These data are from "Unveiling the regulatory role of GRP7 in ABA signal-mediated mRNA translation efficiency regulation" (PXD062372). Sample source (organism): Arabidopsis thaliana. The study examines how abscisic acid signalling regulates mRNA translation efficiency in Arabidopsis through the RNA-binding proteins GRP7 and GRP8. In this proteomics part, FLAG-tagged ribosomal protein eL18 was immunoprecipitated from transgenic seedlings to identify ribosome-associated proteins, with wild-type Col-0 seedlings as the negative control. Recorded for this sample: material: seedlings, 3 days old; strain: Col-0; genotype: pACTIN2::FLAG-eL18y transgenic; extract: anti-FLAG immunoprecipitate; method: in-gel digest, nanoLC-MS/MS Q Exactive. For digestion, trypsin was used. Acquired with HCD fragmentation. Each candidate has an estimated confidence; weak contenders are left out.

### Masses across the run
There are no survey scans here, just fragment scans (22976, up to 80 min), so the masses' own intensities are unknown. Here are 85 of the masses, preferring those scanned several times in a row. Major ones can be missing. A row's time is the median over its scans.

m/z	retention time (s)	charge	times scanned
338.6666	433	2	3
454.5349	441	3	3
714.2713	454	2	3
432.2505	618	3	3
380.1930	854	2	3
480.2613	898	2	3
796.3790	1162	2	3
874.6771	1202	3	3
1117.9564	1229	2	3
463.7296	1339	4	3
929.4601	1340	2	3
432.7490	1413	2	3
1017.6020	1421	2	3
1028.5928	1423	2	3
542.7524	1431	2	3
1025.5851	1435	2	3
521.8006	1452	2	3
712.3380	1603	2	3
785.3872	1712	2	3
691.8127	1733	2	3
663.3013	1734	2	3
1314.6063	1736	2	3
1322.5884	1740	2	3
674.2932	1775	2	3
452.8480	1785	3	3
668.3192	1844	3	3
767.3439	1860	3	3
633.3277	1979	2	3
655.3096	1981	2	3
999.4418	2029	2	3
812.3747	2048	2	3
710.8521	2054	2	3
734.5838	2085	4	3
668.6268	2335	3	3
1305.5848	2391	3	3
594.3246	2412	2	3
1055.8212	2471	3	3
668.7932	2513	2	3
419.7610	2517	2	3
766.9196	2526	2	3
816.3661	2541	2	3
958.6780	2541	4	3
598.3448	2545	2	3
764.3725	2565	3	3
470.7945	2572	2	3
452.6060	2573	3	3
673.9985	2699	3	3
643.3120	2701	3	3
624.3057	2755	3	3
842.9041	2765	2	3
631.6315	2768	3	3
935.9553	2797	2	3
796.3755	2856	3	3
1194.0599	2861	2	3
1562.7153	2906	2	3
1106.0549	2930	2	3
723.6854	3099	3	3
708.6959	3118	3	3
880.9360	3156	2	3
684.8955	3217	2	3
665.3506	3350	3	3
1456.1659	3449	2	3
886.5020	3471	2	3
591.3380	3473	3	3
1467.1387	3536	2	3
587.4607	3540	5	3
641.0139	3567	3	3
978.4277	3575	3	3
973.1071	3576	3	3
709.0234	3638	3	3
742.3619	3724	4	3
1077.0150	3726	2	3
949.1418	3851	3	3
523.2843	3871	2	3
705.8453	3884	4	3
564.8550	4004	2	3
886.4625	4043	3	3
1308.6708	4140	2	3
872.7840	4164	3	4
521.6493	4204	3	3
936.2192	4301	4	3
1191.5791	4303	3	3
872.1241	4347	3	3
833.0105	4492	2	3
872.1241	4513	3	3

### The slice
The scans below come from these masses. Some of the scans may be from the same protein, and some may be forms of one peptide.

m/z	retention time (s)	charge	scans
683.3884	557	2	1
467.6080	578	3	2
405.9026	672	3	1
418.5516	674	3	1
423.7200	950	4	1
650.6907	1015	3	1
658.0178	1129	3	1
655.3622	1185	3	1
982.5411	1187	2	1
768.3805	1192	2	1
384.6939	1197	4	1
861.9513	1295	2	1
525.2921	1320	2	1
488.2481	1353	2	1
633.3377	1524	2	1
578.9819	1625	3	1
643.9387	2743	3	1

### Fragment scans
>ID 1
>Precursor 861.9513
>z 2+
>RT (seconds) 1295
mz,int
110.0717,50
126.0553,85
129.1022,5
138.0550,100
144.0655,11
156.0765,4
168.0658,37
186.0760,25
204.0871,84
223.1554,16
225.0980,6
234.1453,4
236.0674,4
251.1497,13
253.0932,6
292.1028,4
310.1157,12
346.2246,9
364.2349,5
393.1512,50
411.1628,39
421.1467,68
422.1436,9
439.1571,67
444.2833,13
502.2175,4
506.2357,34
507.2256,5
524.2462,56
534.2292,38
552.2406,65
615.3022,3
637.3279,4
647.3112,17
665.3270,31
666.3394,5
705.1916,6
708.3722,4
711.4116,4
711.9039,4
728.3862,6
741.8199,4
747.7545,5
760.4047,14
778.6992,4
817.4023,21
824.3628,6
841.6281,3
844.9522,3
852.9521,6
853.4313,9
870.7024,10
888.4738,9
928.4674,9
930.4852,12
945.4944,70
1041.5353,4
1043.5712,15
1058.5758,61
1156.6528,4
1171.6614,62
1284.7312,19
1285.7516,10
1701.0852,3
Putative IDs:
  EGDHIIIGQC[Carbamidomethyl]RPLSK: 50%
  EGDHLIIGQC[Carbamidomethyl]RPLSK: 50%
From: Small ribosomal subunit protein uS17z (RPS11A, P16181)
Annotated peaks (top candidate): y(2)+ = 234.1453, y(4)+ = 444.2833, y(6)+ = 760.4047, y(7)+ = 888.4738, y(8)+ = 945.4944, y(9)+ = 1058.5758, y(10)+ = 1171.6614, y(11)+ = 1284.7312, y(12)++ = 711.4116, b(4)+ = 439.1571, b(5)+ = 552.2406, b(6)+ = 665.3270, y(1)-H2O+ = 129.1022, y(8)-NH3+ = 928.4674, b(4)-H2O+ = 421.1467, b(5)-H2O+ = 534.2292, b(6)-H2O+ = 647.3112, a(4)+ = 411.1628, a(5)+ = 524.2462, a(6)+ = 637.3279, parent-H2O++ = 852.9521, parent-NH3++ = 853.4313, internal-HI-CO = 223.1554, internal-DH-CO = 225.0980, internal-HI = 251.1497, internal-DH = 253.0932, internal-GDH = 310.1157, internal-HII = 364.2349, internal-GQC[Carbamidomethyl]R = 502.2175, imm(H) = 110.0717

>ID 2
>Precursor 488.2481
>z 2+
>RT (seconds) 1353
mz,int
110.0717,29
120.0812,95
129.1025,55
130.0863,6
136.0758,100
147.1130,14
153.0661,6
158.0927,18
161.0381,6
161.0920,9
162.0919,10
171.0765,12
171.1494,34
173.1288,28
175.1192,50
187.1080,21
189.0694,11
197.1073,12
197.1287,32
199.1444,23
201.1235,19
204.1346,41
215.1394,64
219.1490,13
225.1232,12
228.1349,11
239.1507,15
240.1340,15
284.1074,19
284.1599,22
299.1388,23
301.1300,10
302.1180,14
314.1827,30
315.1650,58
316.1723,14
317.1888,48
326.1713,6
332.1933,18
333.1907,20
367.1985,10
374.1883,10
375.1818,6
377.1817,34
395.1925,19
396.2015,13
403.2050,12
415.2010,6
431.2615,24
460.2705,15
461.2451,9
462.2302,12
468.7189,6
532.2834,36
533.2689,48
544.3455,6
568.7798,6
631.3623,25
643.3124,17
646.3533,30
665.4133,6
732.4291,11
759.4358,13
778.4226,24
Putative IDs:
  M[Oxidation]S[Dehydrated]LLAEASR: 90%
From: Large ribosomal subunit protein uL4y (RPL4D, P49691)
Annotated peaks: y(1)+ = 175.1192, y(3)+ = 333.1907, y(4)+ = 462.2302, y(5)+ = 533.2689, y(6)+ = 646.3533, y(7)+ = 759.4358, b(6)+ = 643.3124, y(1)-NH3+ = 158.0927, y(6)-NH3++ = 315.1650, b(2)-CH4SO+ = 153.0661, a(2)+ = 189.0694

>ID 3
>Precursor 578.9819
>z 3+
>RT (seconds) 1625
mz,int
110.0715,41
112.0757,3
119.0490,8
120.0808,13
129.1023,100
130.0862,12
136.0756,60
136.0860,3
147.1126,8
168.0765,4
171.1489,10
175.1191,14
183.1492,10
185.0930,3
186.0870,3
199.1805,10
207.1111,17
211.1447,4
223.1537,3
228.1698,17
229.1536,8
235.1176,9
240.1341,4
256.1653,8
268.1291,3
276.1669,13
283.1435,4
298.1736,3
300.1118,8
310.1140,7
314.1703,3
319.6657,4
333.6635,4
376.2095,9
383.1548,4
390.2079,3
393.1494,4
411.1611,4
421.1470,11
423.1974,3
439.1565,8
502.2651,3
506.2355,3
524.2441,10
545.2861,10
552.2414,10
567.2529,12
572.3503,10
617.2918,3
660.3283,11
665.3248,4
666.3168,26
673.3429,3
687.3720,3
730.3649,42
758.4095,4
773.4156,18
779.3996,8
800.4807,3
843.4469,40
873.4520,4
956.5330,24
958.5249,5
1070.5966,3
Putative IDs:
  VKEGDHIIIGQC[Carbamidomethyl]RPL: 50%
  VKEGDHLIIGQC[Carbamidomethyl]RPL: 50%
From: Small ribosomal subunit protein uS17z (RPS11A, P16181)
Annotated peaks (top candidate): y(2)+ = 229.1536, y(4)+ = 545.2861, y(5)+ = 673.3429, y(6)+ = 730.3649, y(7)+ = 843.4469, y(8)+ = 956.5330, b(2)+ = 228.1698, b(6)+ = 666.3168, b(6)++ = 333.6635, b(7)+ = 779.3996, b(7)++ = 390.2079, b(2)-NH3+ = 211.1447, internal-GDH = 310.1140, internal-GDHI = 423.1974, internal-EGDH = 439.1565, imm(H) = 110.0715

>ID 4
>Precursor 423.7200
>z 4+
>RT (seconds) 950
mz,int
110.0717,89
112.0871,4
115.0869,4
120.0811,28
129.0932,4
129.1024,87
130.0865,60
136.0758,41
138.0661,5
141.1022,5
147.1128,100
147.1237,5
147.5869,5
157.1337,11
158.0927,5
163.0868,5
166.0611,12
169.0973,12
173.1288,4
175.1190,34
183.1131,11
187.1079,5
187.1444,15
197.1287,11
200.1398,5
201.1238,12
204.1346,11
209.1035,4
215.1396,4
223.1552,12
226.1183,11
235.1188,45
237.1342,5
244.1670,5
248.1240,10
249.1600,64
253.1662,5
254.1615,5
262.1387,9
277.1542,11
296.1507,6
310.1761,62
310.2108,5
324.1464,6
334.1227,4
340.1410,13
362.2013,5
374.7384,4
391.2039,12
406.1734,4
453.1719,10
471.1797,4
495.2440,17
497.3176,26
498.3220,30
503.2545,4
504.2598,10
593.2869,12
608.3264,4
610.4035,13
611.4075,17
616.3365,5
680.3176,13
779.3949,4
Putative IDs:
  RHSNIPAHVSPC[Propionamide]FR: 65%
  another sequence or form: 35%
From: Small ribosomal subunit protein uS17z (RPS11A, P16181) (or a close relative), if the peptide is right
Annotated peaks: y(1)+ = 175.1190, y(4)+ = 593.2869, y(5)+ = 680.3176, y(6)+ = 779.3949, b(2)++ = 147.5869, b(4)+ = 495.2440, b(4)++ = 248.1240, b(5)+ = 608.3264, y(1)-NH3+ = 158.0927, b(5)-NH3++ = 296.1507, imm(H) = 110.0717, imm(R-NH3) = 112.0871, imm(F) = 120.0811

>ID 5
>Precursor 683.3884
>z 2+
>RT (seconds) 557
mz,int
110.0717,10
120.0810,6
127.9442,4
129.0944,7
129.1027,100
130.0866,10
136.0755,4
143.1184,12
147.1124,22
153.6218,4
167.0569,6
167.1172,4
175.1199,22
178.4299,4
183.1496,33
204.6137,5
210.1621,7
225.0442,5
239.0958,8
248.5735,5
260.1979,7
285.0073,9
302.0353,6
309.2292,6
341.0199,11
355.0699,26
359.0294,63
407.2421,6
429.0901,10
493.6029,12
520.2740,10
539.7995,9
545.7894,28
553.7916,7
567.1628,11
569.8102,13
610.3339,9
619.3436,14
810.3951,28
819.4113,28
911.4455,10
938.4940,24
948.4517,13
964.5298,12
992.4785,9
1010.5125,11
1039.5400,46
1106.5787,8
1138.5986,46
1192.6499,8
Putative IDs:
  KVVTKEEAQAIK with a sodium ion in place of a proton (+21.982 Da) (unlocalised): 90%
From: Large ribosomal subunit protein uL4y (RPL4D, P49691)
Annotated peaks: y(1)+ = 147.1124, y(2)+ = 260.1979, y(7)+ = 810.3951, y(8)+ = 938.4940, y(9)+ = 1039.5400, y(9)++ = 520.2740, y(10)+ = 1138.5986, y(10)++ = 569.8102, y(11)++ = 619.3436, b(10)+ = 1106.5787, b(10)++ = 553.7916, b(11)++ = 610.3339, y(1)-H2O+ = 129.1027, y(1)-NH3+ = 130.0866, b(2)-H2O+ = 210.1621, b(3)-H2O+ = 309.2292, b(7)-NH3+ = 819.4113

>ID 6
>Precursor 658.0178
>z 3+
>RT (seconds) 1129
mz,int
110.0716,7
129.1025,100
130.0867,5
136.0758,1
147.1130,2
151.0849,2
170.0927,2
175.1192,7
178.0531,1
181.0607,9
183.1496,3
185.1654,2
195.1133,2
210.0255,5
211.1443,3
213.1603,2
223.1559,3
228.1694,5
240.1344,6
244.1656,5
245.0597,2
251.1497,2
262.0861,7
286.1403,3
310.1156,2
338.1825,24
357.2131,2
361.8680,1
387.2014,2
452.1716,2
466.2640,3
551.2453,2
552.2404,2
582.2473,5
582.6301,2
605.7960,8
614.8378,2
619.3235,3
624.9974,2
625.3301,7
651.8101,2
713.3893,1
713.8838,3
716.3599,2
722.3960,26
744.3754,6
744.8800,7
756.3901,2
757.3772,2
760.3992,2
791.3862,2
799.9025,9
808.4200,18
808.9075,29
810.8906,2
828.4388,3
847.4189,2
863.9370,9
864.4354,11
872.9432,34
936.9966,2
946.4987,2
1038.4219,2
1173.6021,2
Putative IDs:
  VKEGDHIIIGQC[Carbamidomethyl]RPLSK with a sodium ion in place of a proton (+21.982 Da); the site is not settled: 20%
  VKEGDHLIIGQC[Carbamidomethyl]RPLSK with a sodium ion in place of a proton (+21.982 Da) (unlocalised): 20%
  another sequence or form: 60%
From: Small ribosomal subunit protein uS17z (RPS11A, P16181), if the peptide is right
Annotated peaks (top candidate): y(1)+ = 147.1130, y(14)++ = 808.4200, y(15)++ = 872.9432, y(16)++ = 936.9966, y(16)+++ = 624.9974, b(2)+ = 228.1694, b(3)+ = 357.2131, b(5)+ = 551.2453, y(1)-H2O+ = 129.1025, y(1)-NH3+ = 130.0867, y(14)-NH3++ = 799.9025, y(15)-H2O++ = 863.9370, y(15)-NH3++ = 864.4354, b(2)-NH3+ = 211.1443, internal-KEGD[Cation:Na] = 452.1716, imm(H) = 110.0716

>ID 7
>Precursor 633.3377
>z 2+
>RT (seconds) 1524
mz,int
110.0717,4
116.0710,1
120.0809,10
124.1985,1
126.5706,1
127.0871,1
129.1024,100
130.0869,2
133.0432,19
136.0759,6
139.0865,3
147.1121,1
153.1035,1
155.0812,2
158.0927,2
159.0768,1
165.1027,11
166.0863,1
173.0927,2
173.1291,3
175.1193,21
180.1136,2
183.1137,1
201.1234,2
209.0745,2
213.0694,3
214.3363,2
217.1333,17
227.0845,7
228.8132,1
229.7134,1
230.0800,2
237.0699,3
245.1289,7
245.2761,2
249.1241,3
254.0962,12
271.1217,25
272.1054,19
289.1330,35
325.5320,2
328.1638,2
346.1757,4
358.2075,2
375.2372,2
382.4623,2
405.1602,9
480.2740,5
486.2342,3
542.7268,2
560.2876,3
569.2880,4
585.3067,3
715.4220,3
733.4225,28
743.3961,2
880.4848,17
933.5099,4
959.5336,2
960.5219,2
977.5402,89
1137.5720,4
Putative IDs:
  KC[Carbamidomethyl]PFTGTVSIR: 99%
From: Small ribosomal subunit protein uS17z (RPS11A, P16181) (or a close relative)
Annotated peaks: y(1)+ = 175.1193, y(3)+ = 375.2372, y(7)+ = 733.4225, y(8)+ = 880.4848, y(9)+ = 977.5402, y(10)+ = 1137.5720, y(10)++ = 569.2880, b(2)+ = 289.1330, y(1)-NH3+ = 158.0927, y(3)-NH3+ = 358.2075, y(9)-H2O+ = 959.5336, y(9)-NH3+ = 960.5219, y(9)-H2O++ = 480.2740, y(10)-H2O++ = 560.2876, b(2)-H2O+ = 271.1217, b(2)-NH3+ = 272.1054, internal-TG = 159.0768, internal-TV-CO = 173.1291, internal-TV-H2O = 183.1137, internal-TV = 201.1234, internal-PF-CO = 217.1333, internal-PF = 245.1289, internal-FT = 249.1241, internal-PFT-H2O = 328.1638, internal-PFT = 346.1757, internal-C[Carbamidomethyl]PF = 405.1602, imm(F) = 120.0809, imm(C(cam)) = 133.0432

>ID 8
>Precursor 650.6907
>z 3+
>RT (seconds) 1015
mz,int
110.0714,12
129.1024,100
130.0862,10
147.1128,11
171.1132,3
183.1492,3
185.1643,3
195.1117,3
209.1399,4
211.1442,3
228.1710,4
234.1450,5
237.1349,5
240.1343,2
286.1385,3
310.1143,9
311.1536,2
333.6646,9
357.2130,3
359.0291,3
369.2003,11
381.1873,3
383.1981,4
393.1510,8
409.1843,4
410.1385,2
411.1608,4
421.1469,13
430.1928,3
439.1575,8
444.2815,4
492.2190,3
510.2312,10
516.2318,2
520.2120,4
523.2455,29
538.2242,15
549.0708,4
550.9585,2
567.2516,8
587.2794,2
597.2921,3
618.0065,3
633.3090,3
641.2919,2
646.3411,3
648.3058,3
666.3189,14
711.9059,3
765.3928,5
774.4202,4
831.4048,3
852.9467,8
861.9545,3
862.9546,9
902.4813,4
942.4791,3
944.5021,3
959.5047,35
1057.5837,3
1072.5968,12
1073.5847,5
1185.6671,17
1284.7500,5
Putative IDs:
  VKEGDHIIIGQC[Carbamidomethyl]RPLSK: 45%
  VKEGDHLIIGQC[Carbamidomethyl]RPLSK: 45%
From: Small ribosomal subunit protein uS17z (RPS11A, P16181)
Annotated peaks (top candidate): y(1)+ = 147.1128, y(2)+ = 234.1450, y(4)+ = 444.2815, y(11)+ = 1284.7500, y(15)++ = 861.9545, b(2)+ = 228.1710, b(3)+ = 357.2130, b(6)+ = 666.3189, b(6)++ = 333.6646, b(16)++ = 902.4813, y(1)-H2O+ = 129.1024, y(1)-NH3+ = 130.0862, y(15)-H2O++ = 852.9467, b(2)-NH3+ = 211.1442, b(6)-H2O+ = 648.3058, imm(H) = 110.0714

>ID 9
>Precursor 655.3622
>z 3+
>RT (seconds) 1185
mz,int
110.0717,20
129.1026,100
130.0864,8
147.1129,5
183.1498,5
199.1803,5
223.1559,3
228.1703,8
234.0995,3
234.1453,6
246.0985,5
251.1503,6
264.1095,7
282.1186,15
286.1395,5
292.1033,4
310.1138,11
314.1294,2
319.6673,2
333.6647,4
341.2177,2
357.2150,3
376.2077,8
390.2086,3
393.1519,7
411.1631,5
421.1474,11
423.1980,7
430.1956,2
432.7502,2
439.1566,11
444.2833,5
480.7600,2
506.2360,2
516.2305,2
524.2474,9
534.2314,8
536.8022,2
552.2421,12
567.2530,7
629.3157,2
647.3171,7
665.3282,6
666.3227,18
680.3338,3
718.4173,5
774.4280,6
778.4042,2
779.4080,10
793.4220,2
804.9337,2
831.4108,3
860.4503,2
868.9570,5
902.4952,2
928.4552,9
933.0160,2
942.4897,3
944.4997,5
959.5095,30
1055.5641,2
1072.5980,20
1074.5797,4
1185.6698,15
Putative IDs:
  VKEGDHIIIGQC[Carbamidomethyl]R[Methyl]PLSK: 45%
  VKEGDHLIIGQC[Carbamidomethyl]R[Methyl]PLSK: 45%
From: Small ribosomal subunit protein uS17z (RPS11A, P16181)
Annotated peaks (top candidate): y(1)+ = 147.1129, y(2)+ = 234.1453, y(4)+ = 444.2833, y(6)+ = 774.4280, y(7)+ = 902.4952, y(8)+ = 959.5095, y(9)+ = 1072.5980, y(9)++ = 536.8022, y(10)+ = 1185.6698, y(12)++ = 718.4173, y(15)++ = 868.9570, y(16)++ = 933.0160, b(2)+ = 228.1703, b(3)+ = 357.2150, b(6)+ = 666.3227, b(6)++ = 333.6647, b(7)+ = 779.4080, b(7)++ = 390.2086, y(1)-H2O+ = 129.1026, y(1)-NH3+ = 130.0864, y(8)-NH3+ = 942.4897, y(9)-NH3+ = 1055.5641, y(15)-NH3++ = 860.4503, internal-GDH = 310.1138, internal-GDHI = 423.1980, internal-KEGD = 430.1956, internal-EGDH = 439.1566, imm(H) = 110.0717

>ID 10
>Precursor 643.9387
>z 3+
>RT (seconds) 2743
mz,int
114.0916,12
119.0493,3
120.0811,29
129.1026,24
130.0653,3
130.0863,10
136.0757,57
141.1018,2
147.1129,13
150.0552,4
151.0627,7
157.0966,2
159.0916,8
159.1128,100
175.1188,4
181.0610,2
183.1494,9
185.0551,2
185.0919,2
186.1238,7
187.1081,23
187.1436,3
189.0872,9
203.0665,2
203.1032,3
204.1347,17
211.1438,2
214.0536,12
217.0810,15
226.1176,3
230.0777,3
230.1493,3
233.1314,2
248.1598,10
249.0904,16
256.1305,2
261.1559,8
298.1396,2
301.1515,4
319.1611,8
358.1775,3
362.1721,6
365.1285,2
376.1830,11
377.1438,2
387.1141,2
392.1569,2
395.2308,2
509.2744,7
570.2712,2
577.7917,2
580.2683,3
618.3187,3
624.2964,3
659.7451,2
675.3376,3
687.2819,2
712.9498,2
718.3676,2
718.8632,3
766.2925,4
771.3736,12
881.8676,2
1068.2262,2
Putative IDs:
  TM[Oxidation]ISDSDYTEFDNFTK: 99%
From: Large ribosomal subunit protein uL4y (RPL4D, P49691) (or a close relative)
Annotated peaks: y(1)+ = 147.1129, y(2)+ = 248.1598, y(3)+ = 395.2308, y(4)+ = 509.2744, y(5)+ = 624.2964, y(6)+ = 771.3736, b(2)+ = 249.0904, b(3)+ = 362.1721, b(7)+ = 766.2925, y(1)-H2O+ = 129.1026, y(1)-NH3+ = 130.0863, y(2)-H2O+ = 230.1493, b(2)-CH4SO+ = 185.0919, internal-FDN = 377.1438, imm(F) = 120.0811, imm(Y) = 136.0757

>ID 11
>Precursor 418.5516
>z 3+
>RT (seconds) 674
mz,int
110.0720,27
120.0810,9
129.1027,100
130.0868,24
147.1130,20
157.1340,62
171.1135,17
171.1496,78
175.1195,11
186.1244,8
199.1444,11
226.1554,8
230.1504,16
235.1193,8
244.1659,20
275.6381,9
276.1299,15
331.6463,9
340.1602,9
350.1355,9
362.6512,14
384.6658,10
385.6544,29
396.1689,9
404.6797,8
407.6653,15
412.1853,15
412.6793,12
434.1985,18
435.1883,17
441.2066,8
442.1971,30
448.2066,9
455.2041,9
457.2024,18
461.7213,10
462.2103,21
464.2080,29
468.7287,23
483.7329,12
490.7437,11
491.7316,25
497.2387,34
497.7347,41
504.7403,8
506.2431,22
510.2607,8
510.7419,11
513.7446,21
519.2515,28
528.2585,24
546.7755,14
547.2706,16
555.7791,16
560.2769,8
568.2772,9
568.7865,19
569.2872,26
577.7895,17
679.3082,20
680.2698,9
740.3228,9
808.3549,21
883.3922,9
Putative IDs:
  VVTKEEAQAIK and a calcium ion in place of two protons (+37.947 Da), position not fixed by the fragments: 90%
From: Large ribosomal subunit protein uL4y (RPL4D, P49691)
Annotated peaks: y(1)+ = 147.1130, y(4)++ = 230.1504, y(9)++ = 528.2585, y(10)++ = 577.7895, b(2)+ = 199.1444, b(8)++ = 462.2103, b(9)++ = 497.7347, y(1)-H2O+ = 129.1027, y(1)-NH3+ = 130.0868, y(6)-H2O+ = 679.3082, y(6)-H2O++ = 340.1602, y(7)-H2O+ = 808.3549, y(7)-H2O++ = 404.6797, y(8)-H2O++ = 468.7287, y(9)-H2O++ = 519.2515, y(10)-H2O++ = 568.7865, y(10)-NH3++ = 569.2872, a(2)+ = 171.1496

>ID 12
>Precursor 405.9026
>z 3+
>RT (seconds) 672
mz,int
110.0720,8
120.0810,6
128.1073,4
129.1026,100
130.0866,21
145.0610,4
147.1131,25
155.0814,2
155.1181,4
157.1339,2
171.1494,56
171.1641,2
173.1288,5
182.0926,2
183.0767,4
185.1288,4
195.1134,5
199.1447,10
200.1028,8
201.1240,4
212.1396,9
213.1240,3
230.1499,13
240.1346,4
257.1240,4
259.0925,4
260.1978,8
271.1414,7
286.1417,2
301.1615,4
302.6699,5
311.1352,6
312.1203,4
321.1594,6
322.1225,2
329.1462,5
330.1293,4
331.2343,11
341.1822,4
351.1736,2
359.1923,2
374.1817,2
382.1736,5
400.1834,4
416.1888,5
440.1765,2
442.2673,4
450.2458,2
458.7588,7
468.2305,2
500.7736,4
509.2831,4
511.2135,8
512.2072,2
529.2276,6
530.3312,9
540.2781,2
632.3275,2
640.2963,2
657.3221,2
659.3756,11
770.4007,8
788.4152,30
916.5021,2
Compared with scan 11, the neutral mass is about 37.95 Da lighter. Shared peaks include that scan's b(2)+, y(1)+ and y(4)++. Moved by the same mass, divided by the ion's charge: that scan's y(9)++ to 509.2831.
Putative IDs:
  VVTKEEAQAIK: 99%
From: Large ribosomal subunit protein uL4y (RPL4D, P49691)
Annotated peaks: y(1)+ = 147.1131, y(2)+ = 260.1978, y(3)+ = 331.2343, y(4)++ = 230.1499, y(5)+ = 530.3312, y(6)+ = 659.3756, y(7)+ = 788.4152, y(8)+ = 916.5021, y(8)++ = 458.7588, y(9)++ = 509.2831, b(2)+ = 199.1447, y(1)-H2O+ = 129.1026, y(1)-NH3+ = 130.0866, y(4)-NH3+ = 442.2673, y(7)-H2O+ = 770.4007, y(8)-NH3++ = 450.2458, y(9)-NH3++ = 500.7736, a(2)+ = 171.1494, internal-AI-CO = 157.1339, internal-VT-CO = 173.1288, internal-AI = 185.1288, internal-AQ = 200.1028, internal-VT = 201.1240, internal-EE = 259.0925, internal-AQA = 271.1414, internal-EAQ-H2O = 311.1352, internal-EEA-H2O = 312.1203, internal-EAQ = 329.1462, internal-EEA = 330.1293, internal-TKE-H2O = 341.1822, internal-TKE = 359.1923, internal-EAQA = 400.1834

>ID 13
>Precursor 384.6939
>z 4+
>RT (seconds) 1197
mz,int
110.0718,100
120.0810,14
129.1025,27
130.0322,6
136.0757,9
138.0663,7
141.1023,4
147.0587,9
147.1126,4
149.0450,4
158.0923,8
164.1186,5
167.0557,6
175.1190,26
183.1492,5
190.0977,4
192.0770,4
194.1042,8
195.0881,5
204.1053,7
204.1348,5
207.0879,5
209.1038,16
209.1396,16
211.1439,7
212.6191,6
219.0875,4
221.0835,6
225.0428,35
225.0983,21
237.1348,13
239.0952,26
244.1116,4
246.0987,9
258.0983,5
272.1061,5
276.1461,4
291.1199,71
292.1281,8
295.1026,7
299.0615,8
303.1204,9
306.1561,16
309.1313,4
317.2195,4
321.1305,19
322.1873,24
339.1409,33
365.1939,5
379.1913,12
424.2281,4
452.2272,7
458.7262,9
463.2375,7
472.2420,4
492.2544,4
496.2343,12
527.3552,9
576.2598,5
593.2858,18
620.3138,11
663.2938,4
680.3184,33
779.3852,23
Putative IDs:
  HSNIPAHVSPC[Propionamide]FR: 90%
From: Small ribosomal subunit protein uS17z (RPS11A, P16181) (or a close relative)
Annotated peaks: y(1)+ = 175.1190, y(2)+ = 322.1873, y(3)+ = 496.2343, y(4)+ = 593.2858, y(5)+ = 680.3184, y(6)+ = 779.3852, y(7)++ = 458.7262, y(7)+++ = 306.1561, b(2)+ = 225.0983, b(3)+ = 339.1409, b(4)+ = 452.2272, b(6)+ = 620.3138, b(7)++ = 379.1913, b(9)++ = 472.2420, y(1)-NH3+ = 158.0923, y(4)-NH3+ = 576.2598, y(5)-NH3+ = 663.2938, b(2)-H2O+ = 207.0879, b(3)-H2O+ = 321.1305, b(9)-H2O++ = 463.2375, a(4)+ = 424.2281, internal-IP-CO = 183.1492, internal-AH = 209.1038, internal-HV-CO = 209.1396, internal-IP = 211.1439, internal-HV = 237.1348, internal-PC[Propionamide]-CO = 244.1116, internal-PC[Propionamide] = 272.1061, internal-PAHVS = 492.2544, imm(H) = 110.0718, imm(F) = 120.0810

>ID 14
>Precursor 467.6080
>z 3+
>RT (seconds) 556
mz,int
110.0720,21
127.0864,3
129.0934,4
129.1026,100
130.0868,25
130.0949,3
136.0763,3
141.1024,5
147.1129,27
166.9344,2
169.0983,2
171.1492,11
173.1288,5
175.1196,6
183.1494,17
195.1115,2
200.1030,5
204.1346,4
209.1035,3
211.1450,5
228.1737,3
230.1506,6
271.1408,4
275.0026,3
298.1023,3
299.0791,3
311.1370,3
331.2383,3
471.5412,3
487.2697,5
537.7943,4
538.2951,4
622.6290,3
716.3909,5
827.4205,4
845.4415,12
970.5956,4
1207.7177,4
Relative to scan 5, this peptide measures about 35.04 Da heavier. Recurring here: scan 5's y(1)+. Moved by the same mass, divided by the ion's charge: that scan's y(7)+ to 845.4415, y(9)++ to 537.7943.
Putative IDs:
  KVVTKEE[Carbamidomethyl]AQAIK: 65%
  KVVTKE[Carbamidomethyl]EAQAIK: 5%
  another sequence or form: 30%
From: Large ribosomal subunit protein uL4y (RPL4D, P49691), if the peptide is right
Annotated peaks (top candidate): y(1)+ = 147.1129, y(3)+ = 331.2383, y(4)++ = 230.1506, y(6)+ = 716.3909, y(7)+ = 845.4415, y(8)++ = 487.2697, y(9)++ = 537.7943, b(2)+ = 228.1737, y(1)-H2O+ = 129.1026, y(1)-NH3+ = 130.0868, y(7)-H2O+ = 827.4205, b(2)-NH3+ = 211.1450, internal-AQA = 271.1408, y(9)++ isotope = 538.2951

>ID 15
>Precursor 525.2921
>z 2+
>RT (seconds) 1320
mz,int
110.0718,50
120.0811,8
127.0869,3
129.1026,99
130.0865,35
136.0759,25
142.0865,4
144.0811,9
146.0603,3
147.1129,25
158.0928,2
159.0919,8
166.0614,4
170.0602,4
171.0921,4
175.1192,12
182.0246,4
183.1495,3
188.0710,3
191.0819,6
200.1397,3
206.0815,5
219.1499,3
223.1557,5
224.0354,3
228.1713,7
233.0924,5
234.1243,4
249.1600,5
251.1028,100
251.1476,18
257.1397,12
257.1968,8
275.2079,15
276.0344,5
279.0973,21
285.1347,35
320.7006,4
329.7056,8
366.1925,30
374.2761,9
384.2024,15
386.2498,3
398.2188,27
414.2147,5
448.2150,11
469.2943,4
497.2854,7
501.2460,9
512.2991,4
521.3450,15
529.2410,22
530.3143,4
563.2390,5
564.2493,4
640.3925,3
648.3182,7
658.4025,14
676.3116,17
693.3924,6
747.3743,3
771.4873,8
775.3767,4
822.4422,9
Putative IDs:
  DYLHFVKK: 99%
From: Small ribosomal subunit protein uS17z (RPS11A, P16181) (or a close relative)
Annotated peaks: y(1)+ = 147.1129, y(2)+ = 275.2079, y(3)+ = 374.2761, y(4)+ = 521.3450, y(5)+ = 658.4025, y(5)++ = 329.7056, y(6)+ = 771.4873, y(6)++ = 386.2498, b(2)+ = 279.0973, b(4)+ = 529.2410, b(5)+ = 676.3116, b(6)+ = 775.3767, y(1)-H2O+ = 129.1026, y(1)-NH3+ = 130.0865, y(2)-H2O+ = 257.1968, a(2)+ = 251.1028, a(4)+ = 501.2460, a(5)+ = 648.3182, internal-VK = 228.1713, internal-HF-CO = 257.1397, internal-HF = 285.1347, internal-HFV = 384.2024, internal-LHF = 398.2188, internal-YLH = 414.2147, internal-LHFV = 497.2854, internal-HFVK = 512.2991, imm(H) = 110.0718, imm(F) = 120.0811, imm(Y) = 136.0759

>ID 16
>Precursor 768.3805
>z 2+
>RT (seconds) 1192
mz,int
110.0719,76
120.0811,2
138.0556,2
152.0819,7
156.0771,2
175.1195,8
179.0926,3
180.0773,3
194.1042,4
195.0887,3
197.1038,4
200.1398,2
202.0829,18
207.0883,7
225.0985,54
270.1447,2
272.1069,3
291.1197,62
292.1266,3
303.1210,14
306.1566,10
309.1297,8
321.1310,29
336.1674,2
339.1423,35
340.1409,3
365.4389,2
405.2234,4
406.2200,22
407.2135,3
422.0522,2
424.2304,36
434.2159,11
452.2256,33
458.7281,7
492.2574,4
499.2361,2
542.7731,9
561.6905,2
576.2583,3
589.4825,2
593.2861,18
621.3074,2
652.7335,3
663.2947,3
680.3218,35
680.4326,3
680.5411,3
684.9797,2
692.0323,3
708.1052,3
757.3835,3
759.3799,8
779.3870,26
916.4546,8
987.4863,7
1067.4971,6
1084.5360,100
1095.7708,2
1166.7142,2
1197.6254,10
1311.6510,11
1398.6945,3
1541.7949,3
The same neutral mass as scan 13, in a different charge state and at about the same time. Recurring here: that scan's b(2)+, b(3)+, b(4)+, y(1)+, y(4)+, y(5)+, y(6)+ and y(7)++.
Putative IDs:
  HSNIPAHVSPC[Propionamide]FR: 70%
  another sequence or form: 30%
From: Small ribosomal subunit protein uS17z (RPS11A, P16181) (or a close relative), if the peptide is right
Annotated peaks: y(1)+ = 175.1195, y(4)+ = 593.2861, y(5)+ = 680.3218, y(6)+ = 779.3870, y(7)+ = 916.4546, y(7)++ = 458.7281, y(8)+ = 987.4863, y(9)+ = 1084.5360, y(9)++ = 542.7731, y(10)+ = 1197.6254, y(11)+ = 1311.6510, y(12)+ = 1398.6945, b(2)+ = 225.0985, b(3)+ = 339.1423, b(4)+ = 452.2256, b(7)+ = 757.3835, y(4)-NH3+ = 576.2583, y(5)-NH3+ = 663.2947, b(2)-H2O+ = 207.0883, b(3)-H2O+ = 321.1310, b(4)-H2O+ = 434.2159, a(2)+ = 197.1038, a(4)+ = 424.2304, parent-H2O++ = 759.3799, internal-SN = 202.0829, internal-PC[Propionamide] = 272.1069, internal-PAH = 306.1566, internal-PAHV = 405.2234, internal-PAHVS = 492.2574, imm(H) = 110.0719, imm(F) = 120.0811

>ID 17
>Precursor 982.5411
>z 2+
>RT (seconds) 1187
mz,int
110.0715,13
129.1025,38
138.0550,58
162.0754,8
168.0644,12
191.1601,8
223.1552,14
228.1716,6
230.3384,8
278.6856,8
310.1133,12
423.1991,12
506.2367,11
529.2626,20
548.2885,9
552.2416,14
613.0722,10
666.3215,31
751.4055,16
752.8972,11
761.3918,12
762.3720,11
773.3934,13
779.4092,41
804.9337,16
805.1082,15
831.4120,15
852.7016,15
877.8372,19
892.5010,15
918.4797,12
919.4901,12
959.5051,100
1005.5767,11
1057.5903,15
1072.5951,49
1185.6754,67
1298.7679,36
Putative IDs:
  VKEGDHIIIGQC[Carbamidomethyl]R[Methyl]PLSK: 20%
  VKEGDHLIIGQC[Carbamidomethyl]R[Methyl]PLSK: 20%
  another sequence or form: 60%
From: Small ribosomal subunit protein uS17z (RPS11A, P16181), if the peptide is right
Annotated peaks (top candidate): y(8)+ = 959.5051, y(9)+ = 1072.5951, y(10)+ = 1185.6754, y(11)+ = 1298.7679, b(2)+ = 228.1716, b(5)+ = 529.2626, b(6)+ = 666.3215, b(7)+ = 779.4092, b(8)+ = 892.5010, b(9)+ = 1005.5767, y(1)-H2O+ = 129.1025, b(7)-H2O+ = 761.3918, b(7)-NH3+ = 762.3720, internal-GDH = 310.1133, internal-GDHI = 423.1991, imm(H) = 110.0715

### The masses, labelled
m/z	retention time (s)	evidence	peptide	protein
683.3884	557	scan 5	KVVTKEEAQAIK with a sodium ion in place of a proton (+21.982 Da) (unlocalised)	RPL4D
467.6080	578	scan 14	KVVTKEE[Carbamidomethyl]AQAIK (uncertain)	RPL4D, if the peptide is right
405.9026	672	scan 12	VVTKEEAQAIK	RPL4D
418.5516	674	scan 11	VVTKEEAQAIK with a calcium ion in place of two protons (+37.947 Da) (unlocalised)	RPL4D
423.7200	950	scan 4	RHSNIPAHVSPC[Propionamide]FR (uncertain)	RPS11A (or a close relative), if the peptide is right
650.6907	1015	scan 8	VKEGDHIIIGQC[Carbamidomethyl]RPLSK (I or L uncertain)	RPS11A
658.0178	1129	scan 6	VKEGDHIIIGQC[Carbamidomethyl]RPLSK with a sodium ion in place of a proton (+21.982 Da) (unlocalised) (only a guess)	RPS11A, if the peptide is right
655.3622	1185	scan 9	VKEGDHIIIGQC[Carbamidomethyl]R[Methyl]PLSK (I or L uncertain)	RPS11A
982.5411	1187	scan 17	VKEGDHIIIGQC[Carbamidomethyl]R[Methyl]PLSK (only a guess)	RPS11A, if the peptide is right
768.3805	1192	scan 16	HSNIPAHVSPC[Propionamide]FR (uncertain)	RPS11A (or a close relative), if the peptide is right
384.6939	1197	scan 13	HSNIPAHVSPC[Propionamide]FR	RPS11A (or a close relative)
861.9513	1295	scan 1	EGDHIIIGQC[Carbamidomethyl]RPLSK (I or L uncertain)	RPS11A
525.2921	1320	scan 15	DYLHFVKK	RPS11A (or a close relative)
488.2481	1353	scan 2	M[Oxidation]S[Dehydrated]LLAEASR	RPL4D
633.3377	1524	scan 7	KC[Carbamidomethyl]PFTGTVSIR	RPS11A (or a close relative)
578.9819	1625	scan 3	VKEGDHIIIGQC[Carbamidomethyl]RPL (I or L uncertain)	RPS11A
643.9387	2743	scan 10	TM[Oxidation]ISDSDYTEFDNFTK	RPL4D (or a close relative)

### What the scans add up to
- Scans 1, 3, 7, 8, 9, 13 and 15: 6 peptides of Small ribosomal subunit protein uS17z (RPS11A, P16181). These scans cover residues 58-68, 90-97 and 105-134 of its 160 residues. 3 of the peptides could also come from a close relative. Scans 4, 6, 16 and 17 may belong here too.
- Scans 2, 5, 10, 11 and 12: 4 peptides of Large ribosomal subunit protein uL4y (RPL4D, P49691). These scans cover residues 345-353, 366-377 and 386-401 of its 407 residues. 1 of the peptides could also come from a close relative. Scan 14 may belong here too.